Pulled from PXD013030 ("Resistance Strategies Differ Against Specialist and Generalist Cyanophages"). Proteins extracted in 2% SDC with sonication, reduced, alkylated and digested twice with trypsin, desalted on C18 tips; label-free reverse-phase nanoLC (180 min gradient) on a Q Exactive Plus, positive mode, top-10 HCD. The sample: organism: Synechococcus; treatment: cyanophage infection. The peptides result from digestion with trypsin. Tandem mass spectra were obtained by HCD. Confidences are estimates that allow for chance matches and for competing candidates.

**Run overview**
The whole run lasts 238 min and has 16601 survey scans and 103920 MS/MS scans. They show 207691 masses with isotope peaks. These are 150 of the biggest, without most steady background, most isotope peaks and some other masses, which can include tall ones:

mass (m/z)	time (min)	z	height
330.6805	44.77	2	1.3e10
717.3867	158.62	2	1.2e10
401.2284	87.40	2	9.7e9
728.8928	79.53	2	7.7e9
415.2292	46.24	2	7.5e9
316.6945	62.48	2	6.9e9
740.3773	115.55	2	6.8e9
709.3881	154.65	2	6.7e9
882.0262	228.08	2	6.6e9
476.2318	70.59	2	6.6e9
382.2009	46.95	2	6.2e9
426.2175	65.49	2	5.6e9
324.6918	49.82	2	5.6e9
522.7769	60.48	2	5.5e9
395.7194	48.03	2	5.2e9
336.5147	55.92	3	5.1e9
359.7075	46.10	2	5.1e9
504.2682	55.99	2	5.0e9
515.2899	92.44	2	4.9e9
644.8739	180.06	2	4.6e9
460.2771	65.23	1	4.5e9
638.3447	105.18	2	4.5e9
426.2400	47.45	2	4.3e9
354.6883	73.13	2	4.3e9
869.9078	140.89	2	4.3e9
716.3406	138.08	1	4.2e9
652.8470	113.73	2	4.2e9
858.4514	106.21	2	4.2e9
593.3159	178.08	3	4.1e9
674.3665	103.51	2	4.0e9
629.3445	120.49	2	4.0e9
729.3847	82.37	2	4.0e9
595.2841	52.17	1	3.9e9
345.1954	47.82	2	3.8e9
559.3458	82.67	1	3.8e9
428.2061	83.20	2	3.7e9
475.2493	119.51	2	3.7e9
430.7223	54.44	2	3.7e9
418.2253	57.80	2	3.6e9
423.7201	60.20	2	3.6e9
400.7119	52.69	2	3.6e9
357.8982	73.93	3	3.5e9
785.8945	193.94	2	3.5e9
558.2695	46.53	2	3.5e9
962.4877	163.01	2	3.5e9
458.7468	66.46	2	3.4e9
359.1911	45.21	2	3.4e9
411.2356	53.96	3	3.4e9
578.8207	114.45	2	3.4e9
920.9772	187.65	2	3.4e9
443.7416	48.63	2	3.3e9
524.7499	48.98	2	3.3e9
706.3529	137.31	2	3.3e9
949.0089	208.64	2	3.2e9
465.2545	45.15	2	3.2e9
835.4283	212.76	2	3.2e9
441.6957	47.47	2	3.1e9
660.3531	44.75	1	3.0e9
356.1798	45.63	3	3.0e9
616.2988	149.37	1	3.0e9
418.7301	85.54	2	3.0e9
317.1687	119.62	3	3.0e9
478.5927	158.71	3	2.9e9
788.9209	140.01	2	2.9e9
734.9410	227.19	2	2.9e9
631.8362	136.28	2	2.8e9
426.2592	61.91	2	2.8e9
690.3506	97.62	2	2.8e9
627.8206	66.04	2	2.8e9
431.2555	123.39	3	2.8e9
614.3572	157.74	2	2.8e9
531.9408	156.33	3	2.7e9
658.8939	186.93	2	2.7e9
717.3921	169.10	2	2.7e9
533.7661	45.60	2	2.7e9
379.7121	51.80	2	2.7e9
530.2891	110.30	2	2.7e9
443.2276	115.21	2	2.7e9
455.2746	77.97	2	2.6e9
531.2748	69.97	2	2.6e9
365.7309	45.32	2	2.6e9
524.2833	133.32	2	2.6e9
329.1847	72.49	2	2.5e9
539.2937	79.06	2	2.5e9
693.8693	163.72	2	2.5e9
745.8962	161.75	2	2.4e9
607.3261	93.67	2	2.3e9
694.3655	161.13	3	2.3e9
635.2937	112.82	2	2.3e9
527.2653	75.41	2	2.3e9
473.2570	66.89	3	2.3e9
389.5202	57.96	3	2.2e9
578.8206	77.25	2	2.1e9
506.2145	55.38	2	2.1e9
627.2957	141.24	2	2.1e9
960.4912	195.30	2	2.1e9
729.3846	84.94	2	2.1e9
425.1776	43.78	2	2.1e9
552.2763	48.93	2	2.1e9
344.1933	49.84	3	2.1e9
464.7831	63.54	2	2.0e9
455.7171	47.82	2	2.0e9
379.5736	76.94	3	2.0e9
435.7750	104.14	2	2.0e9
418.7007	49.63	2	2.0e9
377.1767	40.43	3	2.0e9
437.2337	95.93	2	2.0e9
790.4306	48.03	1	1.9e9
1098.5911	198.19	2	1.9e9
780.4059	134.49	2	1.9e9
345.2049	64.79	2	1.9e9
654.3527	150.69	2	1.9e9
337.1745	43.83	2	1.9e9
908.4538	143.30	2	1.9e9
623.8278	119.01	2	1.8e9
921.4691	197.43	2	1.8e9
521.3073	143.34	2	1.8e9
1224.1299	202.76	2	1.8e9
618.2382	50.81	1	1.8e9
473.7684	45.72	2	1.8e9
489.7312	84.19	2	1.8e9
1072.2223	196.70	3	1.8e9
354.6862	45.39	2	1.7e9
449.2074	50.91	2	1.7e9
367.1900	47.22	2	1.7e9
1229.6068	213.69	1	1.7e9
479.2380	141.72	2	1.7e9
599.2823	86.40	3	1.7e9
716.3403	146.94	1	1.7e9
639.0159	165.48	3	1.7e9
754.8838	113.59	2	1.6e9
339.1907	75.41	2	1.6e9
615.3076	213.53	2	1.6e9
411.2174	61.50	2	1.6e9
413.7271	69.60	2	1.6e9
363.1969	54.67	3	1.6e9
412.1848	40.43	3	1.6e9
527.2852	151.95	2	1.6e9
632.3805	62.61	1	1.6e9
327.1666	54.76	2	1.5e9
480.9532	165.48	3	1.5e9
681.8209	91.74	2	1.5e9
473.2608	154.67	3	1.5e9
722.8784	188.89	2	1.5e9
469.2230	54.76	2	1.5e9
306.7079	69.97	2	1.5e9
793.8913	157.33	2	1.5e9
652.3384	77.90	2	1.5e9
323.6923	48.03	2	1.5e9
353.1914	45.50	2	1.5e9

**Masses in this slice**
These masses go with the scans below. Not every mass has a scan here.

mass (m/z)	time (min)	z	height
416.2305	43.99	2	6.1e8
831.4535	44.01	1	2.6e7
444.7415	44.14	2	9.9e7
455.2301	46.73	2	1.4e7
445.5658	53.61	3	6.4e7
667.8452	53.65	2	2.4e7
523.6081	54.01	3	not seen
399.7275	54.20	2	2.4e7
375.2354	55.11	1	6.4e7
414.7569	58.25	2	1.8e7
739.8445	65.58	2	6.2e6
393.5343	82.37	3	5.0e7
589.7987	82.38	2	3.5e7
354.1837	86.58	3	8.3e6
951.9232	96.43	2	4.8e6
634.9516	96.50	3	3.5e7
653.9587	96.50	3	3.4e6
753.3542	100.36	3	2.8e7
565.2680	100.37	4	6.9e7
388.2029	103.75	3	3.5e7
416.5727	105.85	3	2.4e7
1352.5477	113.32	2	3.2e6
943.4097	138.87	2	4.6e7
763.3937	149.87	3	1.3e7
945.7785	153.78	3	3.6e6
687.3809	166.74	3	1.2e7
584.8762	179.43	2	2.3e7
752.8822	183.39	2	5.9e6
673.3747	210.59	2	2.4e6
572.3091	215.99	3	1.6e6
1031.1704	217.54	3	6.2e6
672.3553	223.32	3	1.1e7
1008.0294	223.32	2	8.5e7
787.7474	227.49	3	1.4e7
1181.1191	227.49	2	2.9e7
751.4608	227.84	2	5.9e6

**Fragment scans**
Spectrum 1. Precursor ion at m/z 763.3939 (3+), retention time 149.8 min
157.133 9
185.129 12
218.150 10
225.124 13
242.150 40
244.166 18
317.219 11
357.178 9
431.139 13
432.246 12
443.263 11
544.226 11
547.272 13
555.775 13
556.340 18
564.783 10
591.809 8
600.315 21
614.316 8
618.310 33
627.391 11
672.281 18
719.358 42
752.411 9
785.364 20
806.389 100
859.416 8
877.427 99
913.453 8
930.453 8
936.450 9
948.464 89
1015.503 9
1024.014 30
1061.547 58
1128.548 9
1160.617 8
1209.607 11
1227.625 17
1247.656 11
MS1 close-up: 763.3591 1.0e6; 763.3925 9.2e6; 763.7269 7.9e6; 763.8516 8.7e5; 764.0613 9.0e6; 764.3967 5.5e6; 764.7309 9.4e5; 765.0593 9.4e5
Leading candidate: LQDDEALKQSVLAASTADDVAK
Posterior probability: 99%
Peak labels: 806.389 [y8], 877.427 [y9], 948.464 [y10], 1061.547 [y11], 719.358 [y7], 242.150 [b2], 618.310 [y6], 1024.014 [y20(2+)], 785.364 [b7], 672.281 [b6], 1227.625 [b11], 555.775 [b10-H2O(2+)], 547.272 [y5], 431.139 [DDEA internal], 225.124 [b2-NH3], 432.246 [y4], 185.129 [AL internal], 317.219 [y3], 443.263 [KQSV internal], 1247.656 [y13], 1209.607 [b11-H2O], 218.150 [y2], 564.783 [b10(2+)], 752.411 [y15(2+)], 1128.548 [b10], 1015.503 [y20-NH3(2+)], 357.178 [b3], 157.133 [AL-CO internal], 930.453 [y10-H2O], 614.316 [b11(2+)], 1160.617 [y12], 859.416 [y9-H2O]

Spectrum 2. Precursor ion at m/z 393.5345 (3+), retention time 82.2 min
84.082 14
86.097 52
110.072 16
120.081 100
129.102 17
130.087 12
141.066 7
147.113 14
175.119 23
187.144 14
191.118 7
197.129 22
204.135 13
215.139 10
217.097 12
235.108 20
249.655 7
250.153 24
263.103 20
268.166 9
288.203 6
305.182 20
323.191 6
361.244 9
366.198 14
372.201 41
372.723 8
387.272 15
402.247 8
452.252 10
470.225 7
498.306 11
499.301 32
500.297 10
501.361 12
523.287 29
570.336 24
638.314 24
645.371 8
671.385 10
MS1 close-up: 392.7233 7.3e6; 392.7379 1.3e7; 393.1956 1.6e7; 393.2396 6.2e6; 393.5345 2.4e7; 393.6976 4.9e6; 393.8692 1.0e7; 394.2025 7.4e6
Leading candidate: M[Oxidation]GTEVFHTLK
Posterior probability: 99%
Peak labels: 120.081 [imm(F)], 86.097 [imm(L/I)], 372.201 [p-CH4SO(3+)], 129.102 [y1-H2O], 110.072 [imm(H)], 147.113 [y1], 84.082 [imm(K-NH3)], 130.087 [y1-NH3], 498.306 [y4], 361.244 [y3], 372.723 [y6(2+)], 645.371 [y5], 470.225 [b5-CH4SO], 249.655 [y4(2+)], 141.066 [b2-CH4SO], 323.191 [y5(2+)]

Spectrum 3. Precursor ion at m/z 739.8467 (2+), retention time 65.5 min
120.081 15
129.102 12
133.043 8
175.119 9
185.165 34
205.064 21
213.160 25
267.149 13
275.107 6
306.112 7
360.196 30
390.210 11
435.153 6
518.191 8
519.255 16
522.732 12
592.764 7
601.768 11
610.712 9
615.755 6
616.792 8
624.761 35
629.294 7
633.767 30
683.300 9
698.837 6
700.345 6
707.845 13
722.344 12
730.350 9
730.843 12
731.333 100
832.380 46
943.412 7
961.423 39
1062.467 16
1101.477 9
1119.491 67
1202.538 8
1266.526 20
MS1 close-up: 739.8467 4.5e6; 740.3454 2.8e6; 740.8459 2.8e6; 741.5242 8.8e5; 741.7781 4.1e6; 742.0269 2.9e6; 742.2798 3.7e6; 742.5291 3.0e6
Leading candidate: LVM[Oxidation]GTETPDEGSAR
Posterior probability: 99%
Peak labels: 731.333 [y7], 1119.491 [y11], 832.380 [y8], 961.423 [y9], 624.761 [y12-H2O(2+)], 185.165 [a2], 633.767 [y12(2+)], 360.196 [b3], 213.160 [b2], 205.064 [M[Oxidation]G internal], 1266.526 [y12], 519.255 [y5], 1062.467 [y10], 707.845 [p-CH4SO(2+)], 730.843 [p-H2O(2+)], 522.732 [y10-H2O(2+)], 390.210 [y4], 601.768 [y12-CH4SO(2+)], 1101.477 [y11-H2O], 730.350 [b7-H2O], 683.300 [y13(2+)], 175.119 [y1], 306.112 [M[Oxidation]GT internal], 943.412 [y9-H2O], 629.294 [b6-H2O], 435.153 [M[Oxidation]GTE internal]

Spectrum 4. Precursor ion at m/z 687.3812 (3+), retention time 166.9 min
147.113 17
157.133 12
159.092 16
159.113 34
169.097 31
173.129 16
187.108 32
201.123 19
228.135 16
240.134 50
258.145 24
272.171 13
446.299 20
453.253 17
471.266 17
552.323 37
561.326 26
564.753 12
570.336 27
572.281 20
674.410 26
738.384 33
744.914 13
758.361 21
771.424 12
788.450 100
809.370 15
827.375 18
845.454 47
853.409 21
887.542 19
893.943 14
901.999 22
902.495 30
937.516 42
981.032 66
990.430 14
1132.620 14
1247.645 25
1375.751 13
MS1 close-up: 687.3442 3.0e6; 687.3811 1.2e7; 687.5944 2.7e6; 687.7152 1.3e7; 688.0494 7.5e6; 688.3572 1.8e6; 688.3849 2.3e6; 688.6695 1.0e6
Leading candidate: VSALNSLKDGSTVNLDSLVK
Posterior probability: 99%
Peak labels: 788.450 [y7], 981.032 [y19(2+)], 240.134 [b3-H2O], 845.454 [y16(2+)], 937.516 [y18(2+)], 159.113 [a2], 187.108 [b2], 169.097 [b2-H2O], 902.495 [y17(2+) isotope], 674.410 [y6], 561.326 [y5], 1247.645 [y12], 258.145 [b3], 901.999 [y17(2+)], 446.299 [y4], 201.123 [SL internal], 147.113 [y1], 173.129 [SL-CO internal], 228.135 [LN internal], 1132.620 [y11], 744.914 [y14(2+)], 1375.751 [y13], 771.424 [y7-NH3]

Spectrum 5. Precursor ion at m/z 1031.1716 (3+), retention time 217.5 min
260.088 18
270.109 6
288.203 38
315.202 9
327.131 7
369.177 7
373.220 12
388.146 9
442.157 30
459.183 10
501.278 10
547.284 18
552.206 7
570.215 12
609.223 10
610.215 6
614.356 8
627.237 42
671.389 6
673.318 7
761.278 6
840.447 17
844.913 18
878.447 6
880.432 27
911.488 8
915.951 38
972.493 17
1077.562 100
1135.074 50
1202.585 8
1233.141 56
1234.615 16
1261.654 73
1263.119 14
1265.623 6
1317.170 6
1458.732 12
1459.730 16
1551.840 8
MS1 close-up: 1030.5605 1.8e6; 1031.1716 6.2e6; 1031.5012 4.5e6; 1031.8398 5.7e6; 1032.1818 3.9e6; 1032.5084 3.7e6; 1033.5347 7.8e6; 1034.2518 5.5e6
Leading candidate: [Gln->pyro-Glu]-QASGDQGPVDPLLAAGSWRPC[Carbamidomethyl]VLADSGDIR
Posterior probability: 90%
Peak labels: 1077.562 [y20(2+)], 1261.654 [y24(2+)], 1233.141 [y23(2+)], 1135.074 [y21(2+)], 627.237 [b7], 288.203 [y2], 915.951 [y17(2+)], 442.157 [b5], 880.432 [y16(2+)], 547.284 [y5], 844.913 [y15(2+)], 260.088 [SGD internal], 972.493 [y18(2+)], 570.215 [b6], 609.223 [b7-H2O], 388.146 [SGDQ internal], 1202.585 [y11], 369.177 [GPVD internal], 327.131 [b4], 552.206 [b6-H2O], 270.109 [b3], 610.215 [b7-NH3], 1317.170 [y25-NH3(2+)]

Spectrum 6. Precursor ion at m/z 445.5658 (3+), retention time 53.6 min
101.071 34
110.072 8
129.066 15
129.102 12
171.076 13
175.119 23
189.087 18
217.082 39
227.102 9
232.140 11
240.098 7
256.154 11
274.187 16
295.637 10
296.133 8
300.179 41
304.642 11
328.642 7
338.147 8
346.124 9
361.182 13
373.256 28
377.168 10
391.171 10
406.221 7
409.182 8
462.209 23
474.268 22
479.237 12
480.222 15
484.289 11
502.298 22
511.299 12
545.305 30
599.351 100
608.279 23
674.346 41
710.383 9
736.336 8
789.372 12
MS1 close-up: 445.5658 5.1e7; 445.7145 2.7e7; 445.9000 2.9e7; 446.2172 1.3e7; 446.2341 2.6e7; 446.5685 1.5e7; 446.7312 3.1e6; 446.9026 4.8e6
Leading candidate: EAHAAQQPEVVR
Posterior probability: 99%
Peak labels: 599.351 [y5], 300.179 [y5(2+)], 101.071 [imm(Q)], 373.256 [y3], 175.119 [y1], 608.279 [b6], 462.209 [b5-H2O], 502.298 [y4], 274.187 [y2], 480.222 [b5], 484.289 [y4-H2O], 304.642 [b6(2+)], 295.637 [b6-H2O(2+)], 391.171 [b4-H2O], 227.102 [PE internal], 710.383 [y6-NH3], 338.147 [b3], 736.336 [b7], 409.182 [b4], 110.072 [imm(H)], 296.133 [b6-NH3(2+)]

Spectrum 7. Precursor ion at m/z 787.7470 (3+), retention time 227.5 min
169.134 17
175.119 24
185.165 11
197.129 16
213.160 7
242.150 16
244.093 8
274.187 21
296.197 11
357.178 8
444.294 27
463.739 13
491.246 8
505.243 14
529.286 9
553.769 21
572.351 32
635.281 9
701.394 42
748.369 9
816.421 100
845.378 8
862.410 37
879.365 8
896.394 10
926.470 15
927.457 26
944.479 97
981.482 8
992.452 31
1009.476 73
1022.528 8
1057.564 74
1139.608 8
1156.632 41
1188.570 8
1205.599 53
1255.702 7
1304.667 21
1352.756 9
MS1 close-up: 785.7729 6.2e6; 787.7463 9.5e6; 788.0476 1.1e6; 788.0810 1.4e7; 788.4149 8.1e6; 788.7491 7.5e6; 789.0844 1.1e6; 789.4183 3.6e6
Leading candidate: LPNFFENFPVVLQDEQGIVR
Posterior probability: 99%
Peak labels: 816.421 [y7], 944.479 [y8], 1057.564 [y9], 1009.476 [b8], 1205.599 [b10], 701.394 [y6], 1156.632 [y10], 862.410 [b7], 572.351 [y5], 992.452 [b8-NH3], 444.294 [y4], 927.457 [y8-NH3], 175.119 [y1], 1304.667 [b11], 274.187 [y2], 169.134 [PV-CO internal], 197.129 [PV internal], 242.150 [LQ internal], 926.470 [y8-H2O], 463.739 [y8-H2O(2+)], 296.197 [PVV internal], 185.165 [VL-CO internal], 748.369 [b6], 635.281 [PNFFE internal], 1352.756 [y12], 529.286 [y9(2+)], 981.482 [a8], 244.093 [EN internal], 845.378 [b7-NH3], 1139.608 [y10-NH3], 357.178 [LQD internal], 1188.570 [b10-NH3], 213.160 [VL internal], 1255.702 [y11]

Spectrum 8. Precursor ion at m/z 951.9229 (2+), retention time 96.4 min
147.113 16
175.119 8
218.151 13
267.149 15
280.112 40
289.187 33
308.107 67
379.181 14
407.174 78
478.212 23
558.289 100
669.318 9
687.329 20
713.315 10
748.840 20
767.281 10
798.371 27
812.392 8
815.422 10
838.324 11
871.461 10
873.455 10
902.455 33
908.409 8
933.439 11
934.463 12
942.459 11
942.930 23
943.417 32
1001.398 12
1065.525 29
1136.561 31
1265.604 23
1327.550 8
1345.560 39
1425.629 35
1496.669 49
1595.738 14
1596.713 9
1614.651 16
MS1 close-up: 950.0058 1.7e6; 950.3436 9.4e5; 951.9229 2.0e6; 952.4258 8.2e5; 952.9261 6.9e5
Leading candidate: C[Carbamidomethyl]FVAC[Carbamidomethyl]EAYSKEPGDAAK
Posterior probability: 99%
Peak labels: 558.289 [y6], 407.174 [b3], 308.107 [b2], 1496.669 [y14], 280.112 [a2], 1345.560 [b11], 1425.629 [y13], 289.187 [y3], 902.455 [y9], 943.417 [p-NH3(2+)], 1136.561 [y11], 1065.525 [y10], 798.371 [y15(2+)], 1265.604 [y12], 478.212 [b4], 748.840 [y14(2+)], 687.329 [y7], 1614.651 [b14], 147.113 [y1], 1595.738 [y15], 379.181 [a3], 218.151 [y2], 1001.398 [b8], 838.324 [b7], 815.422 [y8], 713.315 [y13(2+)], 767.281 [b6], 669.318 [y7-H2O], 1327.550 [b11-H2O]

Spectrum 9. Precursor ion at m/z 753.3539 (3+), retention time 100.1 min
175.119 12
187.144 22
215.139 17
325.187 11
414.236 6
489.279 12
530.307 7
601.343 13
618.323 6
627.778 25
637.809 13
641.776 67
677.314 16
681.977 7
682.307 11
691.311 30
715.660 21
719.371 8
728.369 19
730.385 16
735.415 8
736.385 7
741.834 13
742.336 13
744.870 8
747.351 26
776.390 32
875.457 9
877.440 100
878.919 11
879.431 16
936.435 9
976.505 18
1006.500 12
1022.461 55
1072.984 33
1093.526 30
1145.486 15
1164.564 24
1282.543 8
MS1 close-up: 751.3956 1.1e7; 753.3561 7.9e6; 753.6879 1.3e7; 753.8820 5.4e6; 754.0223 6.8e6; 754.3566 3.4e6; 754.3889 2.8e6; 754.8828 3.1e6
Leading candidate: ITGDDWDRGEHVTGTEGVSAR
Posterior probability: 99%
Peak labels: 877.440 [y9], 641.776 [b11(2+)], 1022.461 [y19(2+)], 1072.984 [y20(2+)], 776.390 [y8], 691.311 [b12(2+)], 747.351 [p-H2O(3+)], 187.144 [a2], 715.660 [y20(3+)], 728.369 [y14(2+)], 976.505 [y10], 215.139 [b2], 1145.486 [b10], 742.336 [b13(2+) isotope], 741.834 [b13(2+)], 175.119 [y1], 489.279 [y5], 878.919 [y16(2+)], 682.307 [b12-H2O(2+)], 936.435 [y17(2+)], 719.371 [y7], 1282.543 [b11], 681.977 [y19(3+)], 618.323 [y6]
Probably co-isolated: ITQASEFEAQQVR (2+), giving 414.236 [b4], 530.307 [y4], 601.343 [y5], 730.385 [y6], 1006.500 [y8], 1093.526 [y9], 1164.564 [y10]

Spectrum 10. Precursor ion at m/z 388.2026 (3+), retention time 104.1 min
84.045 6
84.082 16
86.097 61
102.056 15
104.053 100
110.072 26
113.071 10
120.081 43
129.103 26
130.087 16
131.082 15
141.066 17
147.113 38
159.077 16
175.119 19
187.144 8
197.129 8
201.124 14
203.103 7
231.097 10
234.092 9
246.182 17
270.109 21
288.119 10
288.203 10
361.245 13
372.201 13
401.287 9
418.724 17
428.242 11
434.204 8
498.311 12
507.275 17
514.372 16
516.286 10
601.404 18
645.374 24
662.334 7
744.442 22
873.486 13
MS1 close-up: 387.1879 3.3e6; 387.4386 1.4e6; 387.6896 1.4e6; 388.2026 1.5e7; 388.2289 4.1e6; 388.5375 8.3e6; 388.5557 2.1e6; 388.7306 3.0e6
Relative to scan 2, this peptide measures about 16.00 Da lighter. Shared peaks include that scan's y1, y3, y4 and y5.
Leading candidate: MGTEVFHTLK
Posterior probability: 99%
Peak labels: 104.053 [imm(M)], 86.097 [imm(L/I)], 120.081 [imm(F)], 147.113 [y1], 110.072 [imm(H)], 129.103 [y1-H2O], 645.374 [y5], 744.442 [y6], 270.109 [GTE-H2O internal], 141.066 [GT-H2O internal], 507.275 [y9-H2O(2+)], 130.087 [y1-NH3], 84.082 [imm(K-NH3)], 159.077 [GT internal], 131.082 [GT-CO internal], 102.056 [imm(E)], 361.245 [y3], 873.486 [y7], 498.311 [y4], 428.242 [y7-H2O(2+)], 288.119 [GTE internal], 516.286 [y9(2+)], 231.097 [TE internal], 203.103 [TE-CO internal], 84.045 [imm(E-H2O)]

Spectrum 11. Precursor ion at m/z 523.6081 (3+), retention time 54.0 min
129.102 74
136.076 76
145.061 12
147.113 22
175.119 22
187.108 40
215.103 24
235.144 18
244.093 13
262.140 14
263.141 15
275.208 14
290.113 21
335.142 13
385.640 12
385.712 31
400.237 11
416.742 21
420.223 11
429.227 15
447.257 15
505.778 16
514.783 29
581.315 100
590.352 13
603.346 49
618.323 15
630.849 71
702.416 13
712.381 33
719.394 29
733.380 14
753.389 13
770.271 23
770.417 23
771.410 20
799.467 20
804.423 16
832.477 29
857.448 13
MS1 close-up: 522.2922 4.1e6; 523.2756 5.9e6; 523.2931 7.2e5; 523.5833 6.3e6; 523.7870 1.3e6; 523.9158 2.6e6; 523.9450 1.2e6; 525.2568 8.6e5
Leading candidate: GSYVLNSTKGEKER via the M+1 peak
Posterior probability: 90%
Peak labels: 581.315 [y10(2+)], 136.076 [imm(Y)], 630.849 [y11(2+)], 712.381 [y12(2+)], 175.119 [y1], 290.113 [b3-H2O], 618.323 [y5], 145.061 [b2]

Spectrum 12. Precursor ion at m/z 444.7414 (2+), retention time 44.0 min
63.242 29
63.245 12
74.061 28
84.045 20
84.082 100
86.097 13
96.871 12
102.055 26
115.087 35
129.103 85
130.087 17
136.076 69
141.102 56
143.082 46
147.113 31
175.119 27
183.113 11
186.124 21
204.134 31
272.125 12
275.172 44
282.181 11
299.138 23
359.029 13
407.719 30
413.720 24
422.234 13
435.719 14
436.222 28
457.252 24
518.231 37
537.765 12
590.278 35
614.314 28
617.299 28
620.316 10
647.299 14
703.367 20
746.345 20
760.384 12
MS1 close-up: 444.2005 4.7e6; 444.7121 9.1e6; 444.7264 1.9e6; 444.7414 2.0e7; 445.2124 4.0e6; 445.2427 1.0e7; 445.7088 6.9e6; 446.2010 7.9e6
Leading candidate: [Carbamidomethyl]-KLAEDAGK
Posterior probability: 40%
Other candidates: K[Carbamidomethyl]LAEDAGK [35%]
These differ only in where the modification sits.
Peak labels (first sequence): 84.082 [imm(K-NH3)], 129.103 [y1-H2O], 275.172 [y3], 590.278 [y6], 204.134 [y2], 147.113 [y1], 614.314 [b5], 102.055 [imm(E)], 186.124 [b1], 703.367 [y7], 84.045 [imm(E-H2O)], 130.087 [y1-NH3], 86.097 [imm(L/I)], 282.181 [b2-NH3]

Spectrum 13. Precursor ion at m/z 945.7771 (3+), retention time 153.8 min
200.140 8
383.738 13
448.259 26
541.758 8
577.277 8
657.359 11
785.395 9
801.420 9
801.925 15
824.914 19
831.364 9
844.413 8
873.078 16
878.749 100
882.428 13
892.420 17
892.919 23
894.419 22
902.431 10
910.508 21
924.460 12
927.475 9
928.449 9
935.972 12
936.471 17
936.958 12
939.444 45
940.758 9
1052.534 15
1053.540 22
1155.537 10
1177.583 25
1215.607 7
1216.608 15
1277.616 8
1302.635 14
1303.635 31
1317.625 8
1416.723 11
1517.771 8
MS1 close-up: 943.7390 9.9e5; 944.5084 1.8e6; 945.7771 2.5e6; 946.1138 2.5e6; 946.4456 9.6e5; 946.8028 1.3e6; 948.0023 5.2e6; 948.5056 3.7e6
Leading candidate: EAPGGLTGSWDDGYDRFDEPQPLRR via the M+1 peak
Posterior probability: 90%
Peak labels: 878.749 [y23(3+)], 939.444 [p-H2O(3+)], 448.259 [y7(2+)], 824.914 [y13(2+)], 383.738 [y6(2+)], 882.428 [y14(2+)], 657.359 [y10(2+)], 902.431 [y24(3+)], 1155.537 [y19(2+)], 1317.625 [y23(2+)]

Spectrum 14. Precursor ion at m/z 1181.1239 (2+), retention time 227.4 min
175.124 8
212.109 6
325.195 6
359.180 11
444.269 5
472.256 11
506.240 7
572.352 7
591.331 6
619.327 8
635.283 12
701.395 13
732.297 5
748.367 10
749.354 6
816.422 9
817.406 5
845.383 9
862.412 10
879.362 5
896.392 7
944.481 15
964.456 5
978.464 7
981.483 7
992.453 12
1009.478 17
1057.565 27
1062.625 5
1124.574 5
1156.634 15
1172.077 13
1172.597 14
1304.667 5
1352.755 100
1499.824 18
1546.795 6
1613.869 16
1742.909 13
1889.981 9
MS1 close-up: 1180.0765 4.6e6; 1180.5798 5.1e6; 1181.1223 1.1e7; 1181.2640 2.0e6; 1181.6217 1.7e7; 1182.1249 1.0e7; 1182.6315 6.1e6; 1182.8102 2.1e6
Same neutral mass as scan 7, in a different charge state and at about the same time. Shared peaks include that scan's b11, y5, y6, y7, y8, y9, y10 and y12.
Leading candidate: LPNFFENFPVVLQDEQGIVR
Posterior probability: 90%
Peak labels: 1352.755 [y12], 1057.565 [y9], 1499.824 [y13], 1009.478 [b8], 1613.869 [y14], 944.481 [y8], 1156.634 [y10], 1172.597 [p-NH3(2+)], 1742.909 [y15], 701.395 [y6], 992.453 [b8-NH3], 635.283 [PNFFE internal], 472.256 [b4], 862.412 [b7], 748.367 [b6], 1889.981 [y16], 816.422 [y7], 845.383 [b7-NH3], 619.327 [b5], 981.483 [a8], 572.352 [y5], 506.240 [PNFF internal], 591.331 [a5], 1124.574 [y19(2+)], 1304.667 [b11]

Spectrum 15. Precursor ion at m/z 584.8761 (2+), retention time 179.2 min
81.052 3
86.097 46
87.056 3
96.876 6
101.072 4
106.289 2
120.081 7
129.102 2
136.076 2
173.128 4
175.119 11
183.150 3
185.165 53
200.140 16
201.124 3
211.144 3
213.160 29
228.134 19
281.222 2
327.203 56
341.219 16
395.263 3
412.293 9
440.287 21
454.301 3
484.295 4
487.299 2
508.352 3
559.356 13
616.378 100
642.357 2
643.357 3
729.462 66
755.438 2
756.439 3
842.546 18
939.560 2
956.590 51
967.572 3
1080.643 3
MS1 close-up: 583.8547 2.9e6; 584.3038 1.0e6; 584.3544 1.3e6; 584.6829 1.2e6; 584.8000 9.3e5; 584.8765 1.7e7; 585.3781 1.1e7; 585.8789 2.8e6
Leading candidate: VINLLGGTIIR
Posterior probability: 99%
Peak labels: 616.378 [y6], 729.462 [y7], 327.203 [b3], 185.165 [a2], 956.590 [y9], 86.097 [imm(L/I)], 213.160 [b2], 440.287 [b4], 228.134 [IN internal], 842.546 [y8], 200.140 [IN-CO internal], 341.219 [INL internal], 559.356 [y5], 175.119 [y1], 412.293 [a4], 87.056 [imm(N)], 454.301 [INLL internal], 939.560 [y9-NH3]

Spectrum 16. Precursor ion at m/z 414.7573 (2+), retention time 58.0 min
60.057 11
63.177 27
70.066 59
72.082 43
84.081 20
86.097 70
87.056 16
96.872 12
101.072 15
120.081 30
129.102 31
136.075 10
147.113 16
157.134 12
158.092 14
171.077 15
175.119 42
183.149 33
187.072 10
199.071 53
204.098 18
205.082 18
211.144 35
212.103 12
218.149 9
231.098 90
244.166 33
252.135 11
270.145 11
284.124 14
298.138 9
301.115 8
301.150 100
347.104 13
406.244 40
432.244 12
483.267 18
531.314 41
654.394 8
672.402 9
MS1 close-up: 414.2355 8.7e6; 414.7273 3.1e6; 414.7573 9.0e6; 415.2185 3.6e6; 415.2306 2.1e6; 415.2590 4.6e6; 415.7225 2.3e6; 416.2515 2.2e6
Leading candidate: RLEALAR
Posterior probability: 85%
Peak labels: 86.097 [imm(L/I)], 175.119 [y1], 406.244 [p-NH3(2+)], 158.092 [y1-NH3], 672.402 [y6], 654.394 [b6]

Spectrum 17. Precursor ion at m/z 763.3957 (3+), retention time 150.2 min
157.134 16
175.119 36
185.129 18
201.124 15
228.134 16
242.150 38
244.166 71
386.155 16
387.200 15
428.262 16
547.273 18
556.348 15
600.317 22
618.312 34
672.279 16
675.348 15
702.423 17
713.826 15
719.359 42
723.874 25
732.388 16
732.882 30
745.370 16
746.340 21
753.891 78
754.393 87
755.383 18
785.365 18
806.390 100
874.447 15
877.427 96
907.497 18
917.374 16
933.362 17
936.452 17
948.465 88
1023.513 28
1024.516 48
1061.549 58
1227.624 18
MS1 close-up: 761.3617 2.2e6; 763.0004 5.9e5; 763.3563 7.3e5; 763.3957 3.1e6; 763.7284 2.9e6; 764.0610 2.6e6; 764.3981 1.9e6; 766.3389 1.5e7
Same precursor as scan 1 and at about the same time. Recurring here: scan 1's b11, y5, y6, y7, y8, y9, y10 and y11.
Leading candidate: LQDDEALKQSVLAASTADDVAK
Posterior probability: 90%
Peak labels: 806.390 [y8], 877.427 [y9], 948.465 [y10], 1061.549 [y11], 719.359 [y7], 242.150 [b2], 618.312 [y6], 1023.513 [b9-H2O], 1227.624 [b11], 185.129 [AL internal], 785.365 [b7], 547.273 [y5], 672.279 [b6], 157.134 [AL-CO internal], 201.124 [y2-NH3]

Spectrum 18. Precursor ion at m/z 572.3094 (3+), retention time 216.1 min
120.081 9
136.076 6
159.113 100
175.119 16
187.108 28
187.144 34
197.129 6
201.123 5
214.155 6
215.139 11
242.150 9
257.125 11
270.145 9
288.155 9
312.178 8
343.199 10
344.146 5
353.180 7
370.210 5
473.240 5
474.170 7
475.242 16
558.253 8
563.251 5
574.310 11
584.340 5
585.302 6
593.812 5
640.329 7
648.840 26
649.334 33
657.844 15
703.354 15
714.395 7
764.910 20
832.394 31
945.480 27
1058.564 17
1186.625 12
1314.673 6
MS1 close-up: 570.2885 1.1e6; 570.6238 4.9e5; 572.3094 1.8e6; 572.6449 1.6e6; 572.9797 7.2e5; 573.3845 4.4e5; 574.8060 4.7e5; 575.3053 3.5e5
Leading candidate: SVTIQQLLEEVYHR
Posterior probability: 99%
Peak labels: 159.113 [a2], 187.144 [TI-CO internal], 649.334 [y10-NH3(2+)], 832.394 [y6], 187.108 [b2], 945.480 [y7], 648.840 [y10-H2O(2+)], 764.910 [y12(2+)], 1058.564 [y8], 175.119 [y1], 475.242 [y3], 657.844 [y10(2+)], 703.354 [y5], 1186.625 [y9], 215.139 [TI internal], 574.310 [y4], 257.125 [QQ internal], 343.199 [TIQ internal], 288.155 [b3], 270.145 [b3-H2O], 242.150 [IQ internal], 312.178 [y2], 640.329 [b6-NH3], 197.129 [TI-H2O internal], 136.076 [imm(Y)], 585.302 [y9-NH3(2+)], 1314.673 [y10], 214.155 [IQ-CO internal], 593.812 [y9(2+)], 201.123 [VT internal], 473.240 [y7(2+)], 370.210 [IQQ internal]

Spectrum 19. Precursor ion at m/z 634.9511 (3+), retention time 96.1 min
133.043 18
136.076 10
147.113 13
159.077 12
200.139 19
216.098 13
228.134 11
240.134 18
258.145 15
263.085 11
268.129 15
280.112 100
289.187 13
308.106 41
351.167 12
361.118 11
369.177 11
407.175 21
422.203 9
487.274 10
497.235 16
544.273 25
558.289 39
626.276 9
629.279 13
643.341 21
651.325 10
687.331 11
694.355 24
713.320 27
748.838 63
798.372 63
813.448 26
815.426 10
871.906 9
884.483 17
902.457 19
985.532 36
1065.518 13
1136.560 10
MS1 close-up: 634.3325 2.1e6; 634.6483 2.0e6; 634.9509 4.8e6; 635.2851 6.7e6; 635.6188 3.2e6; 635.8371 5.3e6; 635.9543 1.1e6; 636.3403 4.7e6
The same neutral mass as scan 8, in a different charge state and at about the same time. Recurring here: that scan's y7, y8, y9, y10, y11, y13(2+), y14(2+) and y15(2+).
Leading candidate: C[Carbamidomethyl]FVAC[Carbamidomethyl]EAYSKEPGDAAK
Posterior probability: 99%
Peak labels: 280.112 [a2], 798.372 [y15(2+)], 748.838 [y14(2+)], 308.106 [b2], 558.289 [y6], 713.320 [y13(2+)], 407.175 [b3], 200.139 [y2-H2O], 902.457 [y9], 240.134 [KE-H2O internal], 133.043 [a1], 258.145 [KE internal], 629.279 [p-NH3(3+)], 147.113 [y1], 289.187 [y3], 1065.518 [y10], 687.331 [y7], 361.118 [AC[Carbamidomethyl]E internal], 136.076 [imm(Y)], 815.426 [y8], 1136.560 [y11], 871.906 [y16(2+)]

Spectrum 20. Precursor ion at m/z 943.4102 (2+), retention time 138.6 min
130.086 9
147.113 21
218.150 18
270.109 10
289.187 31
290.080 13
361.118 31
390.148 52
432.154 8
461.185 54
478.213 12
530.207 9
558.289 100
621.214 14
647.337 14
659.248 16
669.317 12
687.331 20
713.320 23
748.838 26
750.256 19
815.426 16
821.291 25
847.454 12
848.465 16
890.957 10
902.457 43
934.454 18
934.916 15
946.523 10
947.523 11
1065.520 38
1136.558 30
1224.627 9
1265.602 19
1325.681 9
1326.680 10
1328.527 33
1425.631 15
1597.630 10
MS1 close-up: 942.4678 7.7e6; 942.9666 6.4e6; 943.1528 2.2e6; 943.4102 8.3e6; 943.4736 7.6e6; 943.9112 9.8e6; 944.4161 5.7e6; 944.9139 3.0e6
Compared with scan 8, the neutral mass is about 17.03 Da lighter. Shared peaks include scan 8's y8, y9, y10, y11, y12, y13, y13(2+) and y14(2+). Shifted by that mass: that scan's b3 to 390.148, b4 to 461.185, b6 to 750.256, b7 to 821.291, b11 to 1328.527.
Leading candidate: C[Pyro-carbamidomethyl]FVAC[Carbamidomethyl]EAYSKEPGDAAK
Posterior probability: 70%
Peak labels: 558.289 [y6], 461.185 [b4], 390.148 [b3], 902.457 [y9], 1065.520 [y10], 1328.527 [b11], 361.118 [AC[Carbamidomethyl]E internal], 289.187 [y3], 1136.558 [y11], 748.838 [y14(2+)], 821.291 [b7], 713.320 [y13(2+)], 147.113 [y1], 687.331 [y7], 750.256 [b6], 1265.602 [y12], 218.150 [y2], 815.426 [y8], 1425.631 [y13], 621.214 [b5], 290.080 [C[Carbamidomethyl]E internal], 669.317 [y7-H2O], 478.213 [FVAC[Carbamidomethyl] internal], 1597.630 [b14], 270.109 [PGD internal], 130.086 [y1-NH3], 432.154 [AC[Carbamidomethyl]EA internal]

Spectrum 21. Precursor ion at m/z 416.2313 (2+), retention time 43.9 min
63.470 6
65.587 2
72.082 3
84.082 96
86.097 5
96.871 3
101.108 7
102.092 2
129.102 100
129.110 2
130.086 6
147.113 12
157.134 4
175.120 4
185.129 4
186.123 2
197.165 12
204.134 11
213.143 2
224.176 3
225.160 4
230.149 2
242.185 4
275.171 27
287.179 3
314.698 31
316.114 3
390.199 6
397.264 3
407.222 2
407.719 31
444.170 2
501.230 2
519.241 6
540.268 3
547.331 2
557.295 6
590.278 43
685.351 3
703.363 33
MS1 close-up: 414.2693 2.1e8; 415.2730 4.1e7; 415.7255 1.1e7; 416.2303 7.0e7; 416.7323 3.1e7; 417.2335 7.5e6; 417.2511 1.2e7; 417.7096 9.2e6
Leading candidate: KLAEDAGK
Posterior probability: 99%
Peak labels: 129.102 [y1-H2O], 84.082 [imm(K-NH3)], 590.278 [y6], 703.363 [y7], 407.719 [p-NH3(2+)], 275.171 [y3], 147.113 [y1], 204.134 [y2], 101.108 [a1], 390.199 [y4], 557.295 [b5], 519.241 [y5], 130.086 [y1-NH3], 86.097 [imm(L/I)], 242.185 [b2], 225.160 [b2-NH3], 157.134 [LA-CO internal], 185.129 [LA internal], 316.114 [AED internal], 685.351 [b7], 224.176 [b2-H2O], 540.268 [b5-NH3], 186.123 [y2-H2O], 501.230 [y5-H2O]

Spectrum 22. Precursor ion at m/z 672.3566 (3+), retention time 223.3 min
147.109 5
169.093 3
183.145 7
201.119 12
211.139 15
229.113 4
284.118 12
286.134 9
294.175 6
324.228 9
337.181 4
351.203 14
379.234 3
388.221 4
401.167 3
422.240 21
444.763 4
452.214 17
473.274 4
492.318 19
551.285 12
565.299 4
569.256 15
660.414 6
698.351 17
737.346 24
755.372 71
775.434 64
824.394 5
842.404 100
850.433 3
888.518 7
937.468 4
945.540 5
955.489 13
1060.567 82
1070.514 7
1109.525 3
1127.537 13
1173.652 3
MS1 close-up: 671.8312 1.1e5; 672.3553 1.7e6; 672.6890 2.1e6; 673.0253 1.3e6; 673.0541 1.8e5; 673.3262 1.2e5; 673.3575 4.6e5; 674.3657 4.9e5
Leading candidate: IPIPAPADLGDLSGFEAGFK
Posterior probability: 98%
Peak labels: 842.404 [y8], 1060.567 [b11], 755.372 [y7], 775.434 [b8], 422.240 [y4], 492.318 [b5], 452.214 [PAPAD internal], 698.351 [y6], 569.256 [PADLGD internal], 351.203 [y3], 1127.537 [y11], 955.489 [y9], 551.285 [y5], 324.228 [b3], 1070.514 [y10], 888.518 [b9], 660.414 [b7], 945.540 [b10], 824.394 [y8-H2O], 565.299 [PAPADL internal], 379.234 [PIPA internal], 1173.652 [b12], 1109.525 [y11-H2O], 401.167 [DLGD internal]

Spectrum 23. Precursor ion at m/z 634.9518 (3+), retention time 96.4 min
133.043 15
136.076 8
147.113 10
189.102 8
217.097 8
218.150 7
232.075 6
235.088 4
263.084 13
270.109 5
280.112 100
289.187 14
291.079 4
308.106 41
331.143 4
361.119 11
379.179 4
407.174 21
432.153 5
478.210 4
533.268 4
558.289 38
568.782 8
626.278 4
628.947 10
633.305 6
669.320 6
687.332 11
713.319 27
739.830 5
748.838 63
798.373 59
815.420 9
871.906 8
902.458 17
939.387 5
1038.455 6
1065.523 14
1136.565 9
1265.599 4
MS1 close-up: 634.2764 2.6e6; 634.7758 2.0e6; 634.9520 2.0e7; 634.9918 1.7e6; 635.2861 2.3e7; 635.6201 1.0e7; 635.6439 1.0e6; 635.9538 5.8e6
Same precursor as scan 19 and at about the same time. Recurring here: that scan's y8, y9, y10, y11, y13(2+), y14(2+), y15(2+) and y16(2+).
Leading candidate: C[Carbamidomethyl]FVAC[Carbamidomethyl]EAYSKEPGDAAK
Posterior probability: 99%
Peak labels: 280.112 [a2], 748.838 [y14(2+)], 798.373 [y15(2+)], 308.106 [b2], 558.289 [y6], 713.319 [y13(2+)], 407.174 [b3], 902.458 [y9], 133.043 [a1], 289.187 [y3], 1065.523 [y10], 361.119 [AC[Carbamidomethyl]E internal], 687.332 [y7], 628.947 [p-H2O(3+)], 147.113 [y1], 815.420 [y8], 1136.565 [y11], 568.782 [y11(2+)], 136.076 [imm(Y)], 871.906 [y16(2+)], 218.150 [y2], 669.320 [y7-H2O], 232.075 [AC[Carbamidomethyl] internal], 633.305 [y12(2+)], 270.109 [PGD internal], 432.153 [AC[Carbamidomethyl]EA internal], 739.830 [y14-H2O(2+)], 478.210 [b4], 379.179 [a3], 533.268 [y10(2+)], 1265.599 [y12], 331.143 [VAC[Carbamidomethyl] internal]

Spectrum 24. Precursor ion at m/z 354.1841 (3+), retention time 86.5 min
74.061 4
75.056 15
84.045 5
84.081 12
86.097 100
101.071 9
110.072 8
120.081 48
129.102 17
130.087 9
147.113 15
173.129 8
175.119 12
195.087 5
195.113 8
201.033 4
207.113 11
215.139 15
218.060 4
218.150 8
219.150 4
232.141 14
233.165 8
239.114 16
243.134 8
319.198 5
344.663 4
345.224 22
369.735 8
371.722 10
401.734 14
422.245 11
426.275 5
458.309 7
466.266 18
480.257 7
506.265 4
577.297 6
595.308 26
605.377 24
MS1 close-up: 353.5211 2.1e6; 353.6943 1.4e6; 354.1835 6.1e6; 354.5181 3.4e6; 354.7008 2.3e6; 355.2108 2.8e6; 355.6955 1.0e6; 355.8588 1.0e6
Leading candidate: GC[Carbamidomethyl]THFIIGR
Posterior probability: 99%
Peak labels: 86.097 [imm(L/I)], 120.081 [imm(F)], 605.377 [y5], 345.224 [y3], 239.114 [TH internal], 232.141 [y2], 175.119 [y1], 422.245 [y7(2+)], 371.722 [y6(2+)], 110.072 [imm(H)], 458.309 [y4], 74.061 [imm(T)], 218.060 [b2]

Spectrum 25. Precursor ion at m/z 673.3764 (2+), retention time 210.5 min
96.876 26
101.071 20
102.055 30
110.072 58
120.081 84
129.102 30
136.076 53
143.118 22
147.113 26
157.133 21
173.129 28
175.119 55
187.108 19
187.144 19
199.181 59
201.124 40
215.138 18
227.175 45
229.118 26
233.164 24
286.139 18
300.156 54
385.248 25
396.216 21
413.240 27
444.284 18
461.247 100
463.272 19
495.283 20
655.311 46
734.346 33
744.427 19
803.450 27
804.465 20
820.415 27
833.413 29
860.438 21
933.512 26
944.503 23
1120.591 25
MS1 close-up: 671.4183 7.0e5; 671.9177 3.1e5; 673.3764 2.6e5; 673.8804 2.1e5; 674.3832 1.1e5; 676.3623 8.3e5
Leading candidate: IN[Deamidated]ALLELDPLHP
Posterior probability: 60%
Peak labels: 110.072 [imm(H)], 300.156 [b3], 201.124 [a2], 102.055 [imm(E)], 413.240 [b4], 820.415 [y7], 229.118 [b2], 933.512 [y8], 396.216 [b4-NH3], 463.272 [y4]

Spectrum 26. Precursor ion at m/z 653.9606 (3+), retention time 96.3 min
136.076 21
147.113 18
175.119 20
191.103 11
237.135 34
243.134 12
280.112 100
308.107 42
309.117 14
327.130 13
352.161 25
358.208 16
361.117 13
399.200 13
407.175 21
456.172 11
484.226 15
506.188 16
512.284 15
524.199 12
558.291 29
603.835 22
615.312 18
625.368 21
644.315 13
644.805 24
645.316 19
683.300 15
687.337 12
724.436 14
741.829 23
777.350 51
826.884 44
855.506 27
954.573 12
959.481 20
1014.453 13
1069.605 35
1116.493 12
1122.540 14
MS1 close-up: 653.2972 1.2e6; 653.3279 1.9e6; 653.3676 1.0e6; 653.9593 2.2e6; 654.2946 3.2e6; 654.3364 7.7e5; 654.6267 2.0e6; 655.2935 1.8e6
Compared with scan 23, the neutral mass is about 57.03 Da heavier. Recurring here: scan 23's b2, b3, y1, y6 and y7. Shifted by that mass, divided by the ion's charge: that scan's y9 to 959.481, y10 to 1122.540, y13(2+) to 741.829, y14(2+) to 777.350, y15(2+) to 826.884.
Leading candidate: C[Carbamidomethyl]FVAC[Carbamidomethyl]EAYSK[Carbamidomethyl]EPGDAAK
Posterior probability: 70%
Peak labels: 280.112 [a2], 777.350 [y14(2+)], 826.884 [y15(2+)], 308.107 [b2], 558.291 [y6], 741.829 [y13(2+)], 136.076 [imm(Y)], 407.175 [b3], 959.481 [y9], 147.113 [y1], 1122.540 [y10], 361.117 [AC[Carbamidomethyl]E internal], 687.337 [y7]

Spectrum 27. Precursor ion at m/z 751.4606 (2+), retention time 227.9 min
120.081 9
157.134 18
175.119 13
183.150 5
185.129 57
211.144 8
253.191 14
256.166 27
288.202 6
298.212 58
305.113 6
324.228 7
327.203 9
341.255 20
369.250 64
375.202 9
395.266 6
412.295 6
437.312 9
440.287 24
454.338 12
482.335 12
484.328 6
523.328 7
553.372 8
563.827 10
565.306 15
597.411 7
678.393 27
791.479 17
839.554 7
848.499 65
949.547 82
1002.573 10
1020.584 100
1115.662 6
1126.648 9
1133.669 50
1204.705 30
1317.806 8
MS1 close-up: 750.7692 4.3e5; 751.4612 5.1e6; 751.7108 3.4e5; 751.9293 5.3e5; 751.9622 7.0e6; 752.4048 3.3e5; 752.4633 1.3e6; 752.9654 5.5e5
Leading candidate: LALALATGILNYLR
Posterior probability: 99%
Peak labels: 1020.584 [y9], 949.547 [y8], 848.499 [y7], 369.250 [b4], 298.212 [b3], 185.129 [b2], 1133.669 [y10], 1204.705 [y11], 256.166 [ALA internal], 678.393 [y5], 341.255 [a4], 157.134 [a2], 791.479 [y6], 565.306 [y4], 175.119 [y1], 482.335 [b5], 454.338 [a5], 1002.573 [y9-H2O], 553.372 [b6], 1115.662 [y10-H2O], 288.202 [y2]

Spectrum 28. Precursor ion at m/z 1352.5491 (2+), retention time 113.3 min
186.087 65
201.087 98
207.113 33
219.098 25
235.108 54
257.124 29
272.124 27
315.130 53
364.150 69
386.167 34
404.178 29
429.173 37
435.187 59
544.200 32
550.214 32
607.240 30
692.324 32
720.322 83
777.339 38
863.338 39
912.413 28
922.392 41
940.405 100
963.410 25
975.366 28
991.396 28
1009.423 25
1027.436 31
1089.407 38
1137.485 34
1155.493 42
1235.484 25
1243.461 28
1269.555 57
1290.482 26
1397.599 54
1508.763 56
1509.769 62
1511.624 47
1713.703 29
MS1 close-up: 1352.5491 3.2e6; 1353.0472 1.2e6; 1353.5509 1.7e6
Leading candidate: YAEAN[Deamidated]GLGYSQNQNSDQTDGDANAEA
Posterior probability: 98%
Peak labels: 940.405 [b9], 201.087 [y2-H2O], 720.322 [b7], 364.150 [b3], 186.087 [AN internal], 435.187 [b4], 235.108 [b2], 1397.599 [b13], 315.130 [NAE internal], 1511.624 [b14], 1155.493 [b11], 922.392 [b9-H2O], 863.338 [y9], 777.339 [b8], 1089.407 [y11-NH3], 1137.485 [b11-H2O], 386.167 [y4-H2O], 207.113 [a2], 550.214 [b5], 692.324 [a7], 1027.436 [b10], 607.240 [b6], 257.124 [ANA internal], 404.178 [y4], 1713.703 [b16], 991.396 [y10], 912.413 [a9], 272.124 [y3-H2O], 1290.482 [y13-NH3], 1009.423 [b10-H2O], 219.098 [y2]

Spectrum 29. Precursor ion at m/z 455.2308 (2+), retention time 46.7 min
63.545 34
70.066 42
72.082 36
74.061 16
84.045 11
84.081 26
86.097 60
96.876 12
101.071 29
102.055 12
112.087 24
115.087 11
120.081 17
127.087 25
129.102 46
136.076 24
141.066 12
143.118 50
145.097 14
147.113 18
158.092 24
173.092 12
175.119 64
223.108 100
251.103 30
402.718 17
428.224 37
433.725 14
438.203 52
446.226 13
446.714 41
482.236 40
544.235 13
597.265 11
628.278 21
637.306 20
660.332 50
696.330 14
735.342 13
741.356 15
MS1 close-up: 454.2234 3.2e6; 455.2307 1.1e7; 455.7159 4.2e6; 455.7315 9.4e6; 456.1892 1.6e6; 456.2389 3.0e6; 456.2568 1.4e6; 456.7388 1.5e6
Leading candidate: [Carbamidomethyl]-RVDYSGR
Posterior probability: 85%
Peak labels: 175.119 [y1], 446.714 [p-NH3(2+)], 482.236 [y4], 428.224 [b3], 72.082 [imm(V)], 158.092 [y1-NH3], 136.076 [imm(Y)], 112.087 [imm(R-NH3)], 696.330 [y6], 446.226 [p-H2O(2+)], 735.342 [b6], 597.265 [y5]

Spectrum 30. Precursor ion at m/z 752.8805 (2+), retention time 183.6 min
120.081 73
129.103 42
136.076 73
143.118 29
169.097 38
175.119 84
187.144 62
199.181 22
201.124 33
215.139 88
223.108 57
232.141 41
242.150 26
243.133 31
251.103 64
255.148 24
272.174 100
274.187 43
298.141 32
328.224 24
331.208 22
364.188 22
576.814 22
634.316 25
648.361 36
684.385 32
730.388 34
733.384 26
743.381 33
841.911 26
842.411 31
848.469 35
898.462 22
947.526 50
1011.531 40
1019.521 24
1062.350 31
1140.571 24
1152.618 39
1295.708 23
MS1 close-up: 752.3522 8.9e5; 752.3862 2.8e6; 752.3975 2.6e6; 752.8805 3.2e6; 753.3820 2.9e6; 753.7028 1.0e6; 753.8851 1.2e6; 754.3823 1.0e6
Leading candidate: SYLEYAM[Oxidation]SVIVGR via the M+1 peak
Posterior probability: 90%
Peak labels: 175.119 [y1], 136.076 [imm(Y)], 251.103 [b2], 223.108 [a2], 947.526 [y9-CH4SO], 232.141 [y2], 1011.531 [y9], 848.469 [y8], 743.381 [p-H2O(2+)], 1140.571 [y10], 364.188 [b3], 331.208 [y3]

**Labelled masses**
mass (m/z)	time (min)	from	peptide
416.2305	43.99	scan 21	KLAEDAGK
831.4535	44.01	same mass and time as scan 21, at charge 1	KLAEDAGK
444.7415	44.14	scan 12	[Carbamidomethyl]-KLAEDAGK (only a guess)
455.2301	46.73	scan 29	[Carbamidomethyl]-RVDYSGR
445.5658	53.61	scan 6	EAHAAQQPEVVR
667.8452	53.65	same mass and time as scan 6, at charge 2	EAHAAQQPEVVR
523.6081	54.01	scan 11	GSYVLNSTKGEKER via the M+1 peak
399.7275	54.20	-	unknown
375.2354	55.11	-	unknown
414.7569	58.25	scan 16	RLEALAR
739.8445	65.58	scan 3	LVM[Oxidation]GTETPDEGSAR
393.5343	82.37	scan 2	M[Oxidation]GTEVFHTLK
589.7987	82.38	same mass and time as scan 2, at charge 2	M[Oxidation]GTEVFHTLK
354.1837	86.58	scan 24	GC[Carbamidomethyl]THFIIGR
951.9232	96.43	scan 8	C[Carbamidomethyl]FVAC[Carbamidomethyl]EAYSKEPGDAAK
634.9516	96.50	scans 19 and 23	C[Carbamidomethyl]FVAC[Carbamidomethyl]EAYSKEPGDAAK
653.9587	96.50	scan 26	C[Carbamidomethyl]FVAC[Carbamidomethyl]EAYSK[Carbamidomethyl]EPGDAAK (uncertain)
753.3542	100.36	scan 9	ITGDDWDRGEHVTGTEGVSAR
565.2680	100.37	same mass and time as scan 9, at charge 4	ITGDDWDRGEHVTGTEGVSAR
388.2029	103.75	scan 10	MGTEVFHTLK
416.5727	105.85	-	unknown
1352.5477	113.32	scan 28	YAEAN[Deamidated]GLGYSQNQNSDQTDGDANAEA
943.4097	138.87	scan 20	C[Pyro-carbamidomethyl]FVAC[Carbamidomethyl]EAYSKEPGDAAK (uncertain)
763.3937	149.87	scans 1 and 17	LQDDEALKQSVLAASTADDVAK
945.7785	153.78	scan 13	EAPGGLTGSWDDGYDRFDEPQPLRR via the M+1 peak
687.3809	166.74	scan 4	VSALNSLKDGSTVNLDSLVK
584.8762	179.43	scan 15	VINLLGGTIIR
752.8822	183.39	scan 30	SYLEYAM[Oxidation]SVIVGR via the M+1 peak
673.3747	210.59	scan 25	IN[Deamidated]ALLELDPLHP (uncertain)
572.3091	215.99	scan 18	SVTIQQLLEEVYHR
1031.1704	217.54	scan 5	[Gln->pyro-Glu]-QASGDQGPVDPLLAAGSWRPC[Carbamidomethyl]VLADSGDIR
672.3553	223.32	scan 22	IPIPAPADLGDLSGFEAGFK
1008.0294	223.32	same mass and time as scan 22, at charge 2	IPIPAPADLGDLSGFEAGFK
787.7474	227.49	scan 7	LPNFFENFPVVLQDEQGIVR
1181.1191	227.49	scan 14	LPNFFENFPVVLQDEQGIVR
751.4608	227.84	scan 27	LALALATGILNYLR